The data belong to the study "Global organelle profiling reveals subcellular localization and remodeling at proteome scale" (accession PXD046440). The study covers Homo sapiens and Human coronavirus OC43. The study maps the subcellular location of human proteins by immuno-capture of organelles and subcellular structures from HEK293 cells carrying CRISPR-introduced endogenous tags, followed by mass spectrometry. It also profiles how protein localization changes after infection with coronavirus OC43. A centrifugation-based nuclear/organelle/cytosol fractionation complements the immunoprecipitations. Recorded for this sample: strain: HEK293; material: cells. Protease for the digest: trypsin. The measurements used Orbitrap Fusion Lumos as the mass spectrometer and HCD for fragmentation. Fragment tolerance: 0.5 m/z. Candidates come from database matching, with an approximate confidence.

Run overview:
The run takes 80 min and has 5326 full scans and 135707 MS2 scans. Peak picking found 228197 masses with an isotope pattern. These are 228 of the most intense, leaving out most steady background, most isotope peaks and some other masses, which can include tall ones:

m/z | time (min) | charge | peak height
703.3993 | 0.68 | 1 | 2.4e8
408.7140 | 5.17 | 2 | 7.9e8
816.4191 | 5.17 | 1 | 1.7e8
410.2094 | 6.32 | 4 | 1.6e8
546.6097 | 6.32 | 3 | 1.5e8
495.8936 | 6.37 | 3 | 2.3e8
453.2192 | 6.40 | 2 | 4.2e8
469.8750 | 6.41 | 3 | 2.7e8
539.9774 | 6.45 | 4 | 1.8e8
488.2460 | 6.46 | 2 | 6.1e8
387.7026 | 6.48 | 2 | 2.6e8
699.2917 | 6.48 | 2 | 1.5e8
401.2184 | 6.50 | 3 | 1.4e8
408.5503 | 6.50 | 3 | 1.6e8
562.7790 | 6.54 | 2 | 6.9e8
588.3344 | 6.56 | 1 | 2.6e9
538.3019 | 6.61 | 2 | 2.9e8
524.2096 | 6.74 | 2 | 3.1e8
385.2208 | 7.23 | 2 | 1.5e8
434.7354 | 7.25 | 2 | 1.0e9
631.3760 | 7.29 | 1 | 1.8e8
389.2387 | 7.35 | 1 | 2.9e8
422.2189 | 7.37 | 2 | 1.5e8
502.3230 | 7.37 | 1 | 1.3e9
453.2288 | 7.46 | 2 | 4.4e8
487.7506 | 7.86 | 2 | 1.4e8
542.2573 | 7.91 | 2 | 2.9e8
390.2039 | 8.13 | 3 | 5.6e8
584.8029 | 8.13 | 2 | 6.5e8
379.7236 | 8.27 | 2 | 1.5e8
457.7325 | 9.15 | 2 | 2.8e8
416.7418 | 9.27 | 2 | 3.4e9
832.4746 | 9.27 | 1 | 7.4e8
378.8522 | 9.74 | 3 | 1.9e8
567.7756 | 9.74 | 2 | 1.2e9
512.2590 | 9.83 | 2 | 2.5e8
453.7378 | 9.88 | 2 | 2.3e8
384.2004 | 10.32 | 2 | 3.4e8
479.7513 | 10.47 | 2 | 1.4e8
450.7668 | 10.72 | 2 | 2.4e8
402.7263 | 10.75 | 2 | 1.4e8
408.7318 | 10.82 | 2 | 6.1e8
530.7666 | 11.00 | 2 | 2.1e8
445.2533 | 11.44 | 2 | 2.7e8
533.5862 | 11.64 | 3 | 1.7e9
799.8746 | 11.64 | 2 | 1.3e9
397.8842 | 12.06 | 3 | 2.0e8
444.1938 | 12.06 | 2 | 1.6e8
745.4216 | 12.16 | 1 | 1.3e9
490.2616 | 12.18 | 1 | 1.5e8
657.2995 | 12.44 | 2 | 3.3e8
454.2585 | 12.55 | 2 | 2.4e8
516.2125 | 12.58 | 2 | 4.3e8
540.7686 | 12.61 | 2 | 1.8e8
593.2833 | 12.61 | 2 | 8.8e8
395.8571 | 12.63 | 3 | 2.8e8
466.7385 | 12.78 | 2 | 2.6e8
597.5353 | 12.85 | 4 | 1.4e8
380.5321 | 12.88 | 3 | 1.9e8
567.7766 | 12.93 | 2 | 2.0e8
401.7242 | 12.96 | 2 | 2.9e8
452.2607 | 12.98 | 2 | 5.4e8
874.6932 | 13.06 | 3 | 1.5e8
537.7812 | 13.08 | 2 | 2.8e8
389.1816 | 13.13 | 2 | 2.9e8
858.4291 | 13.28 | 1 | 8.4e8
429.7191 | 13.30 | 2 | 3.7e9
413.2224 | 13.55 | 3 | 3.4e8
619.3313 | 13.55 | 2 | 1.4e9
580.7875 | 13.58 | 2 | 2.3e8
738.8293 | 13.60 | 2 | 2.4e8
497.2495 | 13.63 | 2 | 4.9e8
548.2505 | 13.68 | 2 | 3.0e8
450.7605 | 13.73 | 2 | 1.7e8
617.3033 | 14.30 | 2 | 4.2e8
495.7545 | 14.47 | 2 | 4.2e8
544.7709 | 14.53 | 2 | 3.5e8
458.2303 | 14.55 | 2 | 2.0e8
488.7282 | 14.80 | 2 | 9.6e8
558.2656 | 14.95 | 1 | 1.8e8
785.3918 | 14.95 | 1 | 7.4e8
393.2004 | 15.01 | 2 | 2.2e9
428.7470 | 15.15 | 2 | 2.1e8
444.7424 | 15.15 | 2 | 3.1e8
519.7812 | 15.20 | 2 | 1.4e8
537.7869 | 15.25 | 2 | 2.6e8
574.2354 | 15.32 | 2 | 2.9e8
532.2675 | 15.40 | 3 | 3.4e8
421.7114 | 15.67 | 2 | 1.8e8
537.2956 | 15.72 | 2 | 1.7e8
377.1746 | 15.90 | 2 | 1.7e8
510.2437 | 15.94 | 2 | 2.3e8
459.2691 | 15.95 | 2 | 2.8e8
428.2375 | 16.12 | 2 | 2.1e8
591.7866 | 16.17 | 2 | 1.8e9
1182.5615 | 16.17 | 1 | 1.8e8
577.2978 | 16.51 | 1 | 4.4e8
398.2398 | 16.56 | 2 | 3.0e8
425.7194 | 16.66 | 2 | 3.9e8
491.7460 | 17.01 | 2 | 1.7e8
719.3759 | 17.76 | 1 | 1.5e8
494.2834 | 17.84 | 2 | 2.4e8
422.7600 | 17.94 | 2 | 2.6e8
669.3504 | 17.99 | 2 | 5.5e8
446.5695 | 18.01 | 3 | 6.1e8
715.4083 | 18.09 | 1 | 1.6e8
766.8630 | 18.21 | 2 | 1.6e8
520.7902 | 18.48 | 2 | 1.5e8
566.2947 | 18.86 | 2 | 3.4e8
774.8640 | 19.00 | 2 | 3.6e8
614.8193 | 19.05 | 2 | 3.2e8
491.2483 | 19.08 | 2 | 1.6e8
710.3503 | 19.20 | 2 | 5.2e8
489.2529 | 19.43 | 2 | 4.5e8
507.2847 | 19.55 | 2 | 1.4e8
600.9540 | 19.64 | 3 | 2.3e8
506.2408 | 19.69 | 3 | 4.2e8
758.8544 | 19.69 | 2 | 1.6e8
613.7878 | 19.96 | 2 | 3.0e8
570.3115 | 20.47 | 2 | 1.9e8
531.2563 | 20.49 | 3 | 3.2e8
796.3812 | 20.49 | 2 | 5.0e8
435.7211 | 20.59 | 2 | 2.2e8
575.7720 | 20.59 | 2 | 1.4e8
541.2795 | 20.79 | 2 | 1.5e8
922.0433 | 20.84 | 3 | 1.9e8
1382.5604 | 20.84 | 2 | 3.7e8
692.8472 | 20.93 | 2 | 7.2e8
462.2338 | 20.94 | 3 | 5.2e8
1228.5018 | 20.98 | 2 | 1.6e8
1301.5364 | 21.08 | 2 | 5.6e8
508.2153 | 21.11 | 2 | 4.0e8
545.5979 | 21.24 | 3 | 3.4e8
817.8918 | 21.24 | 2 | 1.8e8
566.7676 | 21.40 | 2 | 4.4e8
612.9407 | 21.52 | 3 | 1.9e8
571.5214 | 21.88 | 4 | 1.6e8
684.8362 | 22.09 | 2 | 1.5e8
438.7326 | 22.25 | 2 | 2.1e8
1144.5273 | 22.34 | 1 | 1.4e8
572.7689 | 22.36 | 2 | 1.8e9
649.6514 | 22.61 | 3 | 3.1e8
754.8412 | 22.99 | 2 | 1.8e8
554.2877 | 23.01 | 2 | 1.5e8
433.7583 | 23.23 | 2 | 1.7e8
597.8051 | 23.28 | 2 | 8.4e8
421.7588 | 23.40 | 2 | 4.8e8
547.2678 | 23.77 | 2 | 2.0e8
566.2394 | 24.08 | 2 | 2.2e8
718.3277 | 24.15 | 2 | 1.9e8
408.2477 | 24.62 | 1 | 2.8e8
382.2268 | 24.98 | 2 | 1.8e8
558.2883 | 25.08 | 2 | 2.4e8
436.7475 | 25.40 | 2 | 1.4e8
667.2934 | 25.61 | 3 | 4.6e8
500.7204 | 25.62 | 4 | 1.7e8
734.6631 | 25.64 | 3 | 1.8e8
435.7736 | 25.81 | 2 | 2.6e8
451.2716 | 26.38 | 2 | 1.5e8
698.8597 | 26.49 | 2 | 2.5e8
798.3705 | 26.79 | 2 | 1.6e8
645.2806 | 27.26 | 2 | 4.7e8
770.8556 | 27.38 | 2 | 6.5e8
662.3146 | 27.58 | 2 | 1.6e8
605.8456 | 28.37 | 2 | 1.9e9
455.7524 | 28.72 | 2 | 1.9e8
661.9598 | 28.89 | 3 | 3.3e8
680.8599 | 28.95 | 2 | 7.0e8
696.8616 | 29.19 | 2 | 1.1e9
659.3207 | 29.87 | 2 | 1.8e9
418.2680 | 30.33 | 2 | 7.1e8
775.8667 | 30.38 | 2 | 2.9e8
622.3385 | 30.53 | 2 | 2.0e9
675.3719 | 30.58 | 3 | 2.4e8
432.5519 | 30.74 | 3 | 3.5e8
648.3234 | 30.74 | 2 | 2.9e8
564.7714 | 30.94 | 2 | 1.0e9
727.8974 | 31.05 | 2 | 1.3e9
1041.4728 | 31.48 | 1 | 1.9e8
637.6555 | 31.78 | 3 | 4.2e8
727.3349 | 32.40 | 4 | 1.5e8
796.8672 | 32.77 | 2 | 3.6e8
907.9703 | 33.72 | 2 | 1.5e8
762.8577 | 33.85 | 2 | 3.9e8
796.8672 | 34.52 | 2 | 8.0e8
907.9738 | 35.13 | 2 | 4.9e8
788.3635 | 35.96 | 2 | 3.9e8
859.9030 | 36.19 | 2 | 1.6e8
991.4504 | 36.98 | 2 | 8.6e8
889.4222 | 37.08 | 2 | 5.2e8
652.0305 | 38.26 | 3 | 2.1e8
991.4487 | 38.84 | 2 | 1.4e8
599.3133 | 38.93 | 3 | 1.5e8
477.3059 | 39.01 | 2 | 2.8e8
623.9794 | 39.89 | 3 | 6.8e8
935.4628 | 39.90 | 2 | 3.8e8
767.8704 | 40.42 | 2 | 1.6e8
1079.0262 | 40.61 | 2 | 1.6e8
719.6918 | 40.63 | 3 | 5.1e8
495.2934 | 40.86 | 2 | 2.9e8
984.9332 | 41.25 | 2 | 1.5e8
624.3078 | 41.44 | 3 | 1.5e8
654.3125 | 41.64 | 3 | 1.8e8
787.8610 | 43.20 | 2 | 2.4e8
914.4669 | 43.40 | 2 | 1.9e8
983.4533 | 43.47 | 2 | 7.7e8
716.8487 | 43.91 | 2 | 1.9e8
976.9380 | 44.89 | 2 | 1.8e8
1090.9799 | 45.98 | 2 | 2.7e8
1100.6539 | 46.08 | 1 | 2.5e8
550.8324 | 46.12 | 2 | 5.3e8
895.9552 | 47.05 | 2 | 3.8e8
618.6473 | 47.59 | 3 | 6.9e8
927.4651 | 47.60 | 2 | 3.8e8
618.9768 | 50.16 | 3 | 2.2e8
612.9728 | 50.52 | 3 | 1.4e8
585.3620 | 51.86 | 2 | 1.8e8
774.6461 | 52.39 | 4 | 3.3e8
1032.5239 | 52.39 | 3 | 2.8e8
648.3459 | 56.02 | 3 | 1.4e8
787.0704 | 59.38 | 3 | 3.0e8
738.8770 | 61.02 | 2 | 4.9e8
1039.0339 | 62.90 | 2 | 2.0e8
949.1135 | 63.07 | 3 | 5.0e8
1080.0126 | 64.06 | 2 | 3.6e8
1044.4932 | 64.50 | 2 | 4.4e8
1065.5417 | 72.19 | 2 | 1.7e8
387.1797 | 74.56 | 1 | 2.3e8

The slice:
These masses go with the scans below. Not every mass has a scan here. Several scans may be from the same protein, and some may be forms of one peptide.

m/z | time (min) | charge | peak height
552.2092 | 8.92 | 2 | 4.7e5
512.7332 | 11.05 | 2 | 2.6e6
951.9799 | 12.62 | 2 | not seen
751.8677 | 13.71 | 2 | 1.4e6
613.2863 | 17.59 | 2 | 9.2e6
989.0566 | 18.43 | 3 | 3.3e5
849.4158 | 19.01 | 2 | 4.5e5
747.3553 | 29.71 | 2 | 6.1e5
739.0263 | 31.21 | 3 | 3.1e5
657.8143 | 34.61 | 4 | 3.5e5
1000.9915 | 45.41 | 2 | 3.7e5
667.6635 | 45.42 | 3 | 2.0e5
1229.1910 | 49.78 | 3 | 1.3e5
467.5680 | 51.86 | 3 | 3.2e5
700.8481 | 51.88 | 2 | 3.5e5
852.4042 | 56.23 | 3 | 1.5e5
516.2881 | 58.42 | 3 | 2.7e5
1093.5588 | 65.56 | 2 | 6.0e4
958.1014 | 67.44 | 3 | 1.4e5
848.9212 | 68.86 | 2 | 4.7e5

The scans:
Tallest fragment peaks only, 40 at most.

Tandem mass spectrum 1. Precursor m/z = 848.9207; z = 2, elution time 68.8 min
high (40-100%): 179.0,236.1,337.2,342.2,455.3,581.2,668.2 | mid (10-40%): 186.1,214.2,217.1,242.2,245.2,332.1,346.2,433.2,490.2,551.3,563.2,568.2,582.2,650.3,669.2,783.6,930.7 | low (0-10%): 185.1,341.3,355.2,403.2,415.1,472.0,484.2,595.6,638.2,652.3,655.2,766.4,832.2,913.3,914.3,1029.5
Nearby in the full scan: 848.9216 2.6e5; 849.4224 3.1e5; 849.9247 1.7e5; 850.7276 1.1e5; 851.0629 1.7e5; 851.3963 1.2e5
Candidate: NVQLLSQFVSPFTGC[Carbamidomethyl]
How sure: 0.99
Peak labels:
179.0 → y1
186.1 → a2
214.2 → b2
236.1 → y2
337.2 → y3
342.2 → b3
455.3 → b4
484.2 → y4
551.3 → b5-NH3
563.2 → y5-H2O
568.2 → b5
581.2 → y5
582.2 → y5 iso1
638.2 → b6-NH3
650.3 → y6-H2O
655.2 → b6
668.2 → y6
669.2 → y6 iso1
766.4 → b7-NH3
783.6 → b7
930.7 → b8
1029.5 → b9

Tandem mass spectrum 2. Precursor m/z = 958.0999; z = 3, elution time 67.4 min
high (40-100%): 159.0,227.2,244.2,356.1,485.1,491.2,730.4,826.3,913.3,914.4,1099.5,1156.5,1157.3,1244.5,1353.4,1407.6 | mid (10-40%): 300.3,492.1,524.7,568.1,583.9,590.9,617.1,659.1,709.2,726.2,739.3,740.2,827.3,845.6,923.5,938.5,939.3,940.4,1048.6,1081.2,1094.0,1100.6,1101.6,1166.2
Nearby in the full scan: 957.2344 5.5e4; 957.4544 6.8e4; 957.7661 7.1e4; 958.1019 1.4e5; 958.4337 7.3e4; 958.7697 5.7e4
Candidate: KEDDFLNNAMSSLYSGWSSFTTGASR selected as M+1
How sure: 0.35
Not ruled out: KEDDFLN[Deamidated]NAMSSLYSGWSSFTTGASR (confidence 0.25); KEDDFLNN[Deamidated]AMSSLYSGWSSFTTGASR (confidence 0.20)
Peak labels, taking the likeliest candidate:
159.0 → imm. W
356.1 → b3-NH3
491.2 → y5
617.1 → b5-H2O
739.3 → y7
826.3 → y8
827.3 → y8 iso1
913.3 → y9
1099.5 → y10
1100.6 → y10 iso1
1156.5 → y11
1157.3 → y11 iso1

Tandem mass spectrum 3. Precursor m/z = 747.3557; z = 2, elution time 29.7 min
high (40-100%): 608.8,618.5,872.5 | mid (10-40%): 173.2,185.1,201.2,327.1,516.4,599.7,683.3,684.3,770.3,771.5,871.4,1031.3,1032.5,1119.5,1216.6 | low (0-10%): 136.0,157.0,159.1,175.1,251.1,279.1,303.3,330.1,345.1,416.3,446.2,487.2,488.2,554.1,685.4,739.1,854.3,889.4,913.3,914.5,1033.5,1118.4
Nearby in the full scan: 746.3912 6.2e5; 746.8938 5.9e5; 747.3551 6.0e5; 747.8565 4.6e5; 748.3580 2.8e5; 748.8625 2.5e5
Candidate: YDPSC[Carbamidomethyl]TSPVALQR
How sure: 0.99
Peak labels:
157.0 → y1-H2O
175.1 → y1
251.1 → a2
279.1 → b2
303.3 → y2
416.3 → y3
487.2 → y4
516.4 → y9++
683.3 → y6
770.3 → y7
854.3 → y8-NH3
871.4 → y8
1031.3 → y9
1118.4 → y10

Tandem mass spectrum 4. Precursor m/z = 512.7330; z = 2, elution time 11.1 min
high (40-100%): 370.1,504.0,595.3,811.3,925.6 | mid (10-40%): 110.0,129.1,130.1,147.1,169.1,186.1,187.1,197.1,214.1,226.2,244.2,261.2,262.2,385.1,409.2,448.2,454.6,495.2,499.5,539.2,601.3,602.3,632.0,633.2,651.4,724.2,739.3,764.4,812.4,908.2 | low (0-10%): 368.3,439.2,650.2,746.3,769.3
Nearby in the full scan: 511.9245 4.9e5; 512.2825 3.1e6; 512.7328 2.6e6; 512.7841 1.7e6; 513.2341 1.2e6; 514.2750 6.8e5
Candidate: VNSEGEFDK
How sure: 0.99
Peak labels:
129.1 → y1-H2O
147.1 → y1
186.1 → a2
197.1 → b2-NH3
214.1 → b2
244.2 → y2-H2O
262.2 → y2
409.2 → y3
504.0 → parent-H2O++
595.3 → y5
724.2 → y6
746.3 → b7-NH3
811.3 → y7
812.4 → y7 iso1
925.6 → y8

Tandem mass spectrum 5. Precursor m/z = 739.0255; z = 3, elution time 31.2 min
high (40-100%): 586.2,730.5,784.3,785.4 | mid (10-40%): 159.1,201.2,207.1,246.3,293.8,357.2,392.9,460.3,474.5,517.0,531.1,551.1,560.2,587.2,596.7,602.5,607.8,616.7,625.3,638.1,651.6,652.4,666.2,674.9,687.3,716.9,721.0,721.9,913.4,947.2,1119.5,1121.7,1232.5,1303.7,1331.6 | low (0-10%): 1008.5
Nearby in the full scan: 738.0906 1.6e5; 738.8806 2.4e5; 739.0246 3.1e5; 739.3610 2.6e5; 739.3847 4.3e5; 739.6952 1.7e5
Candidate: SFFHQHYLGGQEPTPSNIR
How sure: 0.90
Peak labels:
207.1 → a2
293.8 → y5++
392.9 → b6++ or y7++
474.5 → b7++
531.1 → b8++
586.2 → y5
587.2 → y5 iso1
651.6 → b11++
687.3 → y6
784.3 → y7 or b6
913.4 → y8
947.2 → b7

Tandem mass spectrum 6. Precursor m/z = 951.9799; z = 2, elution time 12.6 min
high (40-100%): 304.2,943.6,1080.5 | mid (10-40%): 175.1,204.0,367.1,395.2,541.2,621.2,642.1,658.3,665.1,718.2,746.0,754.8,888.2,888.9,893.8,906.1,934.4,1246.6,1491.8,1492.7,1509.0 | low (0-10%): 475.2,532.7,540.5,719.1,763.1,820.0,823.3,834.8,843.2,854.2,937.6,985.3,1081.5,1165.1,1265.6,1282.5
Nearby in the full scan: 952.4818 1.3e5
Candidate: SLGHPEPLSNGRPQGNSR
How sure: 0.90
Peak labels:
175.1 → y1
367.1 → a4
395.2 → b4
621.2 → b6
642.1 → y12++
658.3 → y6
718.2 → b7
746.0 → y14-H2O++
754.8 → y14++
823.3 → y15++
843.2 → y16-H2O++
985.3 → y9
1265.6 → y12-NH3
1282.5 → y12
1491.8 → y14-NH3
1492.7 → y14-NH3 iso1
1509.0 → y14

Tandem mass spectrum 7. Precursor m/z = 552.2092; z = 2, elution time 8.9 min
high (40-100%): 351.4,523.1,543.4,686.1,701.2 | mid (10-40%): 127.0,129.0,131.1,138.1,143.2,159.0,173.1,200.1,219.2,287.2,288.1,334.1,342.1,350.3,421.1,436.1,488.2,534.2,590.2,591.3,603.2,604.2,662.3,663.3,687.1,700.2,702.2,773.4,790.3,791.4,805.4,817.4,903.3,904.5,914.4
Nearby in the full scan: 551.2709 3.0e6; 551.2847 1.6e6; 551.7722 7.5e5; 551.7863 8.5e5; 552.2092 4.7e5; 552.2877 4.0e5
Candidate: GDNMYSC[Carbamidomethyl]EK
How sure: 0.99
Peak labels:
129.0 → y1-H2O
173.1 → b2
287.2 → b3
436.1 → y3
523.1 → y4
543.4 → parent-H2O++
686.1 → y5
687.1 → y5 iso1
817.4 → y6

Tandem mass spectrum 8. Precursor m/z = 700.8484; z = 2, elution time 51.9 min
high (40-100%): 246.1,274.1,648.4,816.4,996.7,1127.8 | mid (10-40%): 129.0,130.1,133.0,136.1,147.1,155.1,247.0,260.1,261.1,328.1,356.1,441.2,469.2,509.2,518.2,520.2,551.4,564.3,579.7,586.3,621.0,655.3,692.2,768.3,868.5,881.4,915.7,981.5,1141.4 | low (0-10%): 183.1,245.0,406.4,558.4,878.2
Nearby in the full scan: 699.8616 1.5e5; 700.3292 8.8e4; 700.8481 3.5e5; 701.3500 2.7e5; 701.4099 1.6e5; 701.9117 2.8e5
Candidate: C[Carbamidomethyl]LMDLLHEELK
How sure: 0.99
Peak labels:
129.0 → y1-H2O
133.0 → a1
147.1 → y1
246.1 → a2
260.1 → y2
274.1 → b2
328.1 → y5++
441.2 → y7++
518.2 → y4
520.2 → b4
564.3 → y9++
621.0 → y10++
655.3 → y5
768.3 → y6
881.4 → y7
996.7 → y8
1141.4 → b9

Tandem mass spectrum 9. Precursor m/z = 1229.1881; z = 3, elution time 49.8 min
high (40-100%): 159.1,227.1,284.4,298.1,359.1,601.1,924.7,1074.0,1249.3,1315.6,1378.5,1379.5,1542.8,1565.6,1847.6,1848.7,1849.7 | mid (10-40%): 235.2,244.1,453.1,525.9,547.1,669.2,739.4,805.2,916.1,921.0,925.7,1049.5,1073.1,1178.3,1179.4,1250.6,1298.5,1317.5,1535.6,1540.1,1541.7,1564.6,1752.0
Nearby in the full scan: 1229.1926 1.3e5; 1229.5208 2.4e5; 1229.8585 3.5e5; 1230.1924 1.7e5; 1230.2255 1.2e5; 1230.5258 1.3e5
Candidate: VPSVQGTSPSQSC[Carbamidomethyl]PEPEAPWWEAEEDEEEENR
How sure: 0.90
Peak labels:
159.1 → imm. W
284.4 → b3
547.1 → y4
669.2 → b7
739.4 → b8-NH3
805.2 → y6
1049.5 → y8
1073.1 → y17++
1178.3 → y9
1249.3 → y10
1298.5 → b13-NH3
1315.6 → b13
1378.5 → y11
1379.5 → y11 iso1
1541.7 → b15
1564.6 → y12
1847.6 → y14

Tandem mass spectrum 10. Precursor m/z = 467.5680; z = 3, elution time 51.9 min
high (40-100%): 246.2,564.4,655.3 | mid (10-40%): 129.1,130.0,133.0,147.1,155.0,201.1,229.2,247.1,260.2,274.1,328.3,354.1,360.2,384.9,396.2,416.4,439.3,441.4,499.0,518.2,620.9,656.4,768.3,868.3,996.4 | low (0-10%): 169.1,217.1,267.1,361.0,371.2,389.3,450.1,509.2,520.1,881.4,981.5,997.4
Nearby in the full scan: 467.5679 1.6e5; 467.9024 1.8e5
The same neutral mass as scan 8, in a different charge state and at about the same time. Recurring here: that scan's y5, y5++, y6, y7, y7++, y8, y9++ and y10++.
Candidate: C[Carbamidomethyl]LMDLLHEELK
How sure: 0.99
Peak labels:
129.1 → y1-H2O
133.0 → a1
147.1 → y1
246.2 → a2
260.2 → y2
274.1 → b2
328.3 → y5++
371.2 → y3-H2O
384.9 → y6++
389.3 → y3
441.4 → y7++
499.0 → y8++
518.2 → y4
520.1 → b4
564.4 → y9++
620.9 → y10++
655.3 → y5
656.4 → y5 iso1
768.3 → y6
881.4 → y7
996.4 → y8
997.4 → y8 iso1

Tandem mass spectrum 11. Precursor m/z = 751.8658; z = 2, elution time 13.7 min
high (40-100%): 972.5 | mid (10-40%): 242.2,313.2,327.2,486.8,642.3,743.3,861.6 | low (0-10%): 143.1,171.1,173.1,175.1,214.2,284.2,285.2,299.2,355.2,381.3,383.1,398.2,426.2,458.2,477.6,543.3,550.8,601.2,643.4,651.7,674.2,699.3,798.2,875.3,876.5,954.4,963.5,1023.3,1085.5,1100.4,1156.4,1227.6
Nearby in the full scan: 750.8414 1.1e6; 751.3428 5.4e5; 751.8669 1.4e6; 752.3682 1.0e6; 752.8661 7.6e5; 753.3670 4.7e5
Candidate: RLQEDPNYSPQR
How sure: 0.75
Not ruled out: SLESNPEQLQAMR (confidence 0.10)
Different peptides fit this precursor.
Peak labels, taking the likeliest candidate:
175.1 → y1
242.2 → a2
285.2 → y2-H2O
381.3 → b3-NH3
383.1 → y3-NH3
398.2 → b3
642.3 → b5
643.4 → b5 iso1
861.6 → y7
1085.5 → b9-H2O

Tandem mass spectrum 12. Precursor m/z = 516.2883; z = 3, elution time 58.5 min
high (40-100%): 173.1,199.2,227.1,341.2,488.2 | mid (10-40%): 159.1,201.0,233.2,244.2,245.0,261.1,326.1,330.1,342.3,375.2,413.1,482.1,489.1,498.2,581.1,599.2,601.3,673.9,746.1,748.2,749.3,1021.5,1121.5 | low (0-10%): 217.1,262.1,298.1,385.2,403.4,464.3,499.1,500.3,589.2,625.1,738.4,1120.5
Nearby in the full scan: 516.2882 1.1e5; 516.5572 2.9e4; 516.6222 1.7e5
Candidate: FLNLIHHAAQGPTK
How sure: 0.90
Peak labels:
173.1 → y3++
233.2 → a2
261.1 → b2
375.2 → b3
385.2 → y4-NH3
488.2 → b4
489.1 → b4 iso1
601.3 → y6 or b5
738.4 → b6

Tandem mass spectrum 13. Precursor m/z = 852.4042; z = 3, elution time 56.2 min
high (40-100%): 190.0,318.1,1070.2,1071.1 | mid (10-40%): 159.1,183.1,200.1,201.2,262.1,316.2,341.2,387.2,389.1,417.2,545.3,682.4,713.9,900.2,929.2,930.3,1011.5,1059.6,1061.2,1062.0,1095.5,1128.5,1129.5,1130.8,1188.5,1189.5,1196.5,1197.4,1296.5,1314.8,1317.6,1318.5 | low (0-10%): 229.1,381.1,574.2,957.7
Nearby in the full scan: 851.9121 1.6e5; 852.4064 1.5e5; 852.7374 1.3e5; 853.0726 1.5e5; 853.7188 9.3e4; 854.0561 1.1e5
Candidate: [Acetyl]-M[Oxidation]QVPQDGEDLAGQPWYHGLLSR
How sure: 0.90
Peak labels:
159.1 → imm. W
190.0 → b1
262.1 → y2
318.1 → b2
389.1 → a3
417.2 → b3
545.3 → y5
682.4 → y6
713.9 → y19+++
900.2 → y16++
957.7 → y17++
1061.2 → y19-H2O++
1070.2 → y19++
1128.5 → y9
1129.5 → y9 iso1

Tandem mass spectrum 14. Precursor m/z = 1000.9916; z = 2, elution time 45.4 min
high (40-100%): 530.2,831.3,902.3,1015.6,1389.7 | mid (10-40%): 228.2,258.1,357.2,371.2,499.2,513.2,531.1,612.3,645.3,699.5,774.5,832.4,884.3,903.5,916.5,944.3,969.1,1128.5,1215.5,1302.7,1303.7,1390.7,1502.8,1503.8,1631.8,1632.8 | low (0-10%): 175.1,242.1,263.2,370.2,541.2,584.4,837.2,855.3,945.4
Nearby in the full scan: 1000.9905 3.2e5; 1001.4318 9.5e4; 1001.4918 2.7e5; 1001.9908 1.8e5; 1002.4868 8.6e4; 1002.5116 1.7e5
Candidate: AAVQELSSSILAGEDPEER
How sure: 0.99
Peak labels:
175.1 → y1
242.1 → b3
370.2 → b4
499.2 → b5
513.2 → y4-NH3
530.2 → y4
531.1 → y4 iso1
541.2 → b11-H2O++
584.4 → a6
612.3 → b6
645.3 → y5
699.5 → b7
774.5 → y6
831.3 → y7
832.4 → y7 iso1
855.3 → b9-H2O
884.3 → y8-H2O
902.3 → y8
903.5 → y8 iso1
1015.6 → y9
1128.5 → y10
1215.5 → y11
1302.7 → y12
1303.7 → y12 iso1
1389.7 → y13
1390.7 → y13 iso1
1502.8 → y14
1503.8 → y14 iso1
1631.8 → y15
1632.8 → y15 iso1

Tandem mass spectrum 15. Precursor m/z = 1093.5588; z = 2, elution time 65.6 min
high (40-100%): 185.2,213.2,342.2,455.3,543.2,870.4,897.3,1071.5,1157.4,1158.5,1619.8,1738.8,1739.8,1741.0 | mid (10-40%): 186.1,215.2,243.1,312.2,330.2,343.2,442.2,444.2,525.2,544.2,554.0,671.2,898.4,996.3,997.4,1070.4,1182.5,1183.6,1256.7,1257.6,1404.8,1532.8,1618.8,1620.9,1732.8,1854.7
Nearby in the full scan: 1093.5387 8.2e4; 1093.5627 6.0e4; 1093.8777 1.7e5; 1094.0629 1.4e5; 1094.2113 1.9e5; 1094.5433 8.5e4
Relative to scan 1, the neutral mass is about 489.28 Da heavier. Recurring here: that scan's b3 and b4. Moved by the same mass: scan 1's y5 to 1070.4 (y9 here), y6 to 1157.4 (y10 here).
Candidate: NVQLLSQFVSPFTGC[Carbamidomethyl]IYGR
How sure: 0.90
Peak labels:
215.2 → y2-NH3
342.2 → b3
455.3 → b4
1070.4 → y9
1157.4 → y10
1256.7 → y11
1618.8 → y14

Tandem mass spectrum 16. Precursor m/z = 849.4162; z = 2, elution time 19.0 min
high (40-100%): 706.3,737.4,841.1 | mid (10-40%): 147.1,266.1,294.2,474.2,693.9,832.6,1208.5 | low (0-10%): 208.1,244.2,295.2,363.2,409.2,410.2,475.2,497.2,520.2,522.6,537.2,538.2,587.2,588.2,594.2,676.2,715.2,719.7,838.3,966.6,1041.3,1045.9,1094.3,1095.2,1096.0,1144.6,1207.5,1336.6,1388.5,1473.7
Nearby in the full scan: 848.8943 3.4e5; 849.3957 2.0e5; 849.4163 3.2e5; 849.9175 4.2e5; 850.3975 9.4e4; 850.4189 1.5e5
Candidate: QPHQIQENSVQDFK
How sure: 0.99
Peak labels:
147.1 → y1
208.1 → b2-H2O
294.2 → y2
363.2 → b3
409.2 → y3
474.2 → b4-NH3
520.2 → y4-NH3
537.2 → y4
587.2 → b5-NH3
693.9 → b12-H2O++
706.3 → y6-NH3
715.2 → b6-NH3
737.4 → y12++
966.6 → y8
1094.3 → y9
1144.6 → b10-NH3
1207.5 → y10

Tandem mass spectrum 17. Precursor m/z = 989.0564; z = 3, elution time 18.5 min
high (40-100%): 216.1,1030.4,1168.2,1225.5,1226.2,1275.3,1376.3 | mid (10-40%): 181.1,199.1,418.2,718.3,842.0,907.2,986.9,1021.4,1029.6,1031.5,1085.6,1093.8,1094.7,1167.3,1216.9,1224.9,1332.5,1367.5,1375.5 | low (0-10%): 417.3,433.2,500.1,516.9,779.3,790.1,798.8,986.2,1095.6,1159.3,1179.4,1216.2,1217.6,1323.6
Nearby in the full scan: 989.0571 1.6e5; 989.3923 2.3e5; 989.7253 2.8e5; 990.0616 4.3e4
Candidate: SQSDVDFQSC[Carbamidomethyl]ESC[Carbamidomethyl]SNSDRAENENGSR
How sure: 0.90
Peak labels:
199.1 → b2-NH3
216.1 → b2
418.2 → b4
433.2 → y4
500.1 → b5-NH3
516.9 → y9++
718.3 → y13++
779.3 → b7
790.1 → y14-NH3++
798.8 → y14++
842.0 → y15++
907.2 → b8
986.2 → y17++
1093.8 → y19++
1167.3 → y20++
1217.6 → y11-NH3
1224.9 → y21++
1375.5 → y24++

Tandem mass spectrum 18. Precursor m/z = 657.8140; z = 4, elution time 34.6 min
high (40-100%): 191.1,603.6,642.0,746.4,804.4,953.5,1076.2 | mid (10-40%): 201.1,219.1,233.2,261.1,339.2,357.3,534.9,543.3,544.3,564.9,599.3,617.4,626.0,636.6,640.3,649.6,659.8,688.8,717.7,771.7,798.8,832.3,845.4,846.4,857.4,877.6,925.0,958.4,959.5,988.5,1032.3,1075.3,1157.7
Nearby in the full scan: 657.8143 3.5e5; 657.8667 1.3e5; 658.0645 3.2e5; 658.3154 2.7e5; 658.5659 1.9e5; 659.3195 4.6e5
Candidate: M[Oxidation]APYSSAGPSHLDSHDSSQLLNGLK
How sure: 0.90
Peak labels:
191.1 → a2
201.1 → b2-H2O
219.1 → b2
544.3 → y5
599.3 → b12-H2O++
640.3 → y6-NH3
649.6 → y12++
717.7 → y21+++
771.7 → b22+++ or y22+++
804.4 → y23+++
832.3 → y15++
953.5 → y18++
959.5 → y9
988.5 → y19++
1032.3 → y20++

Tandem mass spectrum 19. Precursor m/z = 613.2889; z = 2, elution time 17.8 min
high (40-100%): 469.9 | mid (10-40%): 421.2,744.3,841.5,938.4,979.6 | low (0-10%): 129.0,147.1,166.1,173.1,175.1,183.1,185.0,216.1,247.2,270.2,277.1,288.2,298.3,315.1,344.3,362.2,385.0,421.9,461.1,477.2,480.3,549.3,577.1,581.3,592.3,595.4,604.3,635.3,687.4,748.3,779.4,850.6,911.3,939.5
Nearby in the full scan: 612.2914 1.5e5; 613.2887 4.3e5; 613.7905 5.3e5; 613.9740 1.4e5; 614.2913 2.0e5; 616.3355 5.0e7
Candidate: DGDPPGPIDNTK
How sure: 0.99
Peak labels:
147.1 → y1
173.1 → b2
270.2 → b3-H2O
288.2 → b3
362.2 → y3
385.0 → b4
421.2 → y8++
469.9 → y9++
477.2 → y4
604.3 → parent-H2O++
687.4 → y6
744.3 → y7
841.5 → y8
938.4 → y9
939.5 → y9 iso1

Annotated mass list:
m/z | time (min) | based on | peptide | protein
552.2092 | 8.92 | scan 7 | GDNMYSC[Carbamidomethyl]EK | USP33
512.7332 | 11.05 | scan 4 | VNSEGEFDK | USP33
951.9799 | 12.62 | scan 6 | SLGHPEPLSNGRPQGNSR | PSEN1
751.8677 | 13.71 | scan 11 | RLQEDPNYSPQR (uncertain) | BAG6, if the peptide is right
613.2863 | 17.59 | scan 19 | DGDPPGPIDNTK | USP33
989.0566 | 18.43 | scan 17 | SQSDVDFQSC[Carbamidomethyl]ESC[Carbamidomethyl]SNSDRAENENGSR | USP33
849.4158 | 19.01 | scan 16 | QPHQIQENSVQDFK | USP33
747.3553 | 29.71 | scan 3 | YDPSC[Carbamidomethyl]TSPVALQR | ATP7B
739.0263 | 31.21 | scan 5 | SFFHQHYLGGQEPTPSNIR | BAG6
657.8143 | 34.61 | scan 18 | M[Oxidation]APYSSAGPSHLDSHDSSQLLNGLK | DAGLB
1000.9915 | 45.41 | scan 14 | AAVQELSSSILAGEDPEER | PSEN1
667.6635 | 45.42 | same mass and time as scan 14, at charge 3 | AAVQELSSSILAGEDPEER | PSEN1
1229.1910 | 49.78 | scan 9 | VPSVQGTSPSQSC[Carbamidomethyl]PEPEAPWWEAEEDEEEENR | SH2D3A
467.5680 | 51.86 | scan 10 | C[Carbamidomethyl]LMDLLHEELK | USP33
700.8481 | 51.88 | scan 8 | C[Carbamidomethyl]LMDLLHEELK | USP33
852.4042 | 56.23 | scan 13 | [Acetyl]-M[Oxidation]QVPQDGEDLAGQPWYHGLLSR | SH2D3A
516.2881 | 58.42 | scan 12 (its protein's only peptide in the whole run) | FLNLIHHAAQGPTK | CFAP144P1 (rests on one peptide)
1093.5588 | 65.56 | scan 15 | NVQLLSQFVSPFTGC[Carbamidomethyl]IYGR | MRPS18C
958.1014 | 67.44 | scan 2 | KEDDFLNNAMSSLYSGWSSFTTGASR selected as M+1 (only a guess) | ARFGAP1, if the peptide is right
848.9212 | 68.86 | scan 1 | NVQLLSQFVSPFTGC[Carbamidomethyl] | MRPS18C

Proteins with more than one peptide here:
- Scans 1 and 15: 2 peptides of Small ribosomal subunit protein bS18m (MRPS18C, Q9Y3D5). These scans cover residues 76-94 of its 142 residues.
- Scans 4, 7, 8, 10, 16, 17 and 19: 6 peptides of Ubiquitin carboxyl-terminal hydrolase 33 (USP33, Q8TEY7). These scans cover residues 138-151, 278-288, 312-337, 375-383, 584-592 and 866-877 of its 942 residues.
- Scans 6 and 14: 2 peptides of Presenilin-1 (PSEN1, P49768). These scans cover residues 43-60 and 359-377 of its 467 residues.
- Scans 9 and 13: 2 peptides of SH2 domain-containing protein 3A (SH2D3A, Q9BRG2). These scans cover residues 1-22 and 238-269 of its 576 residues.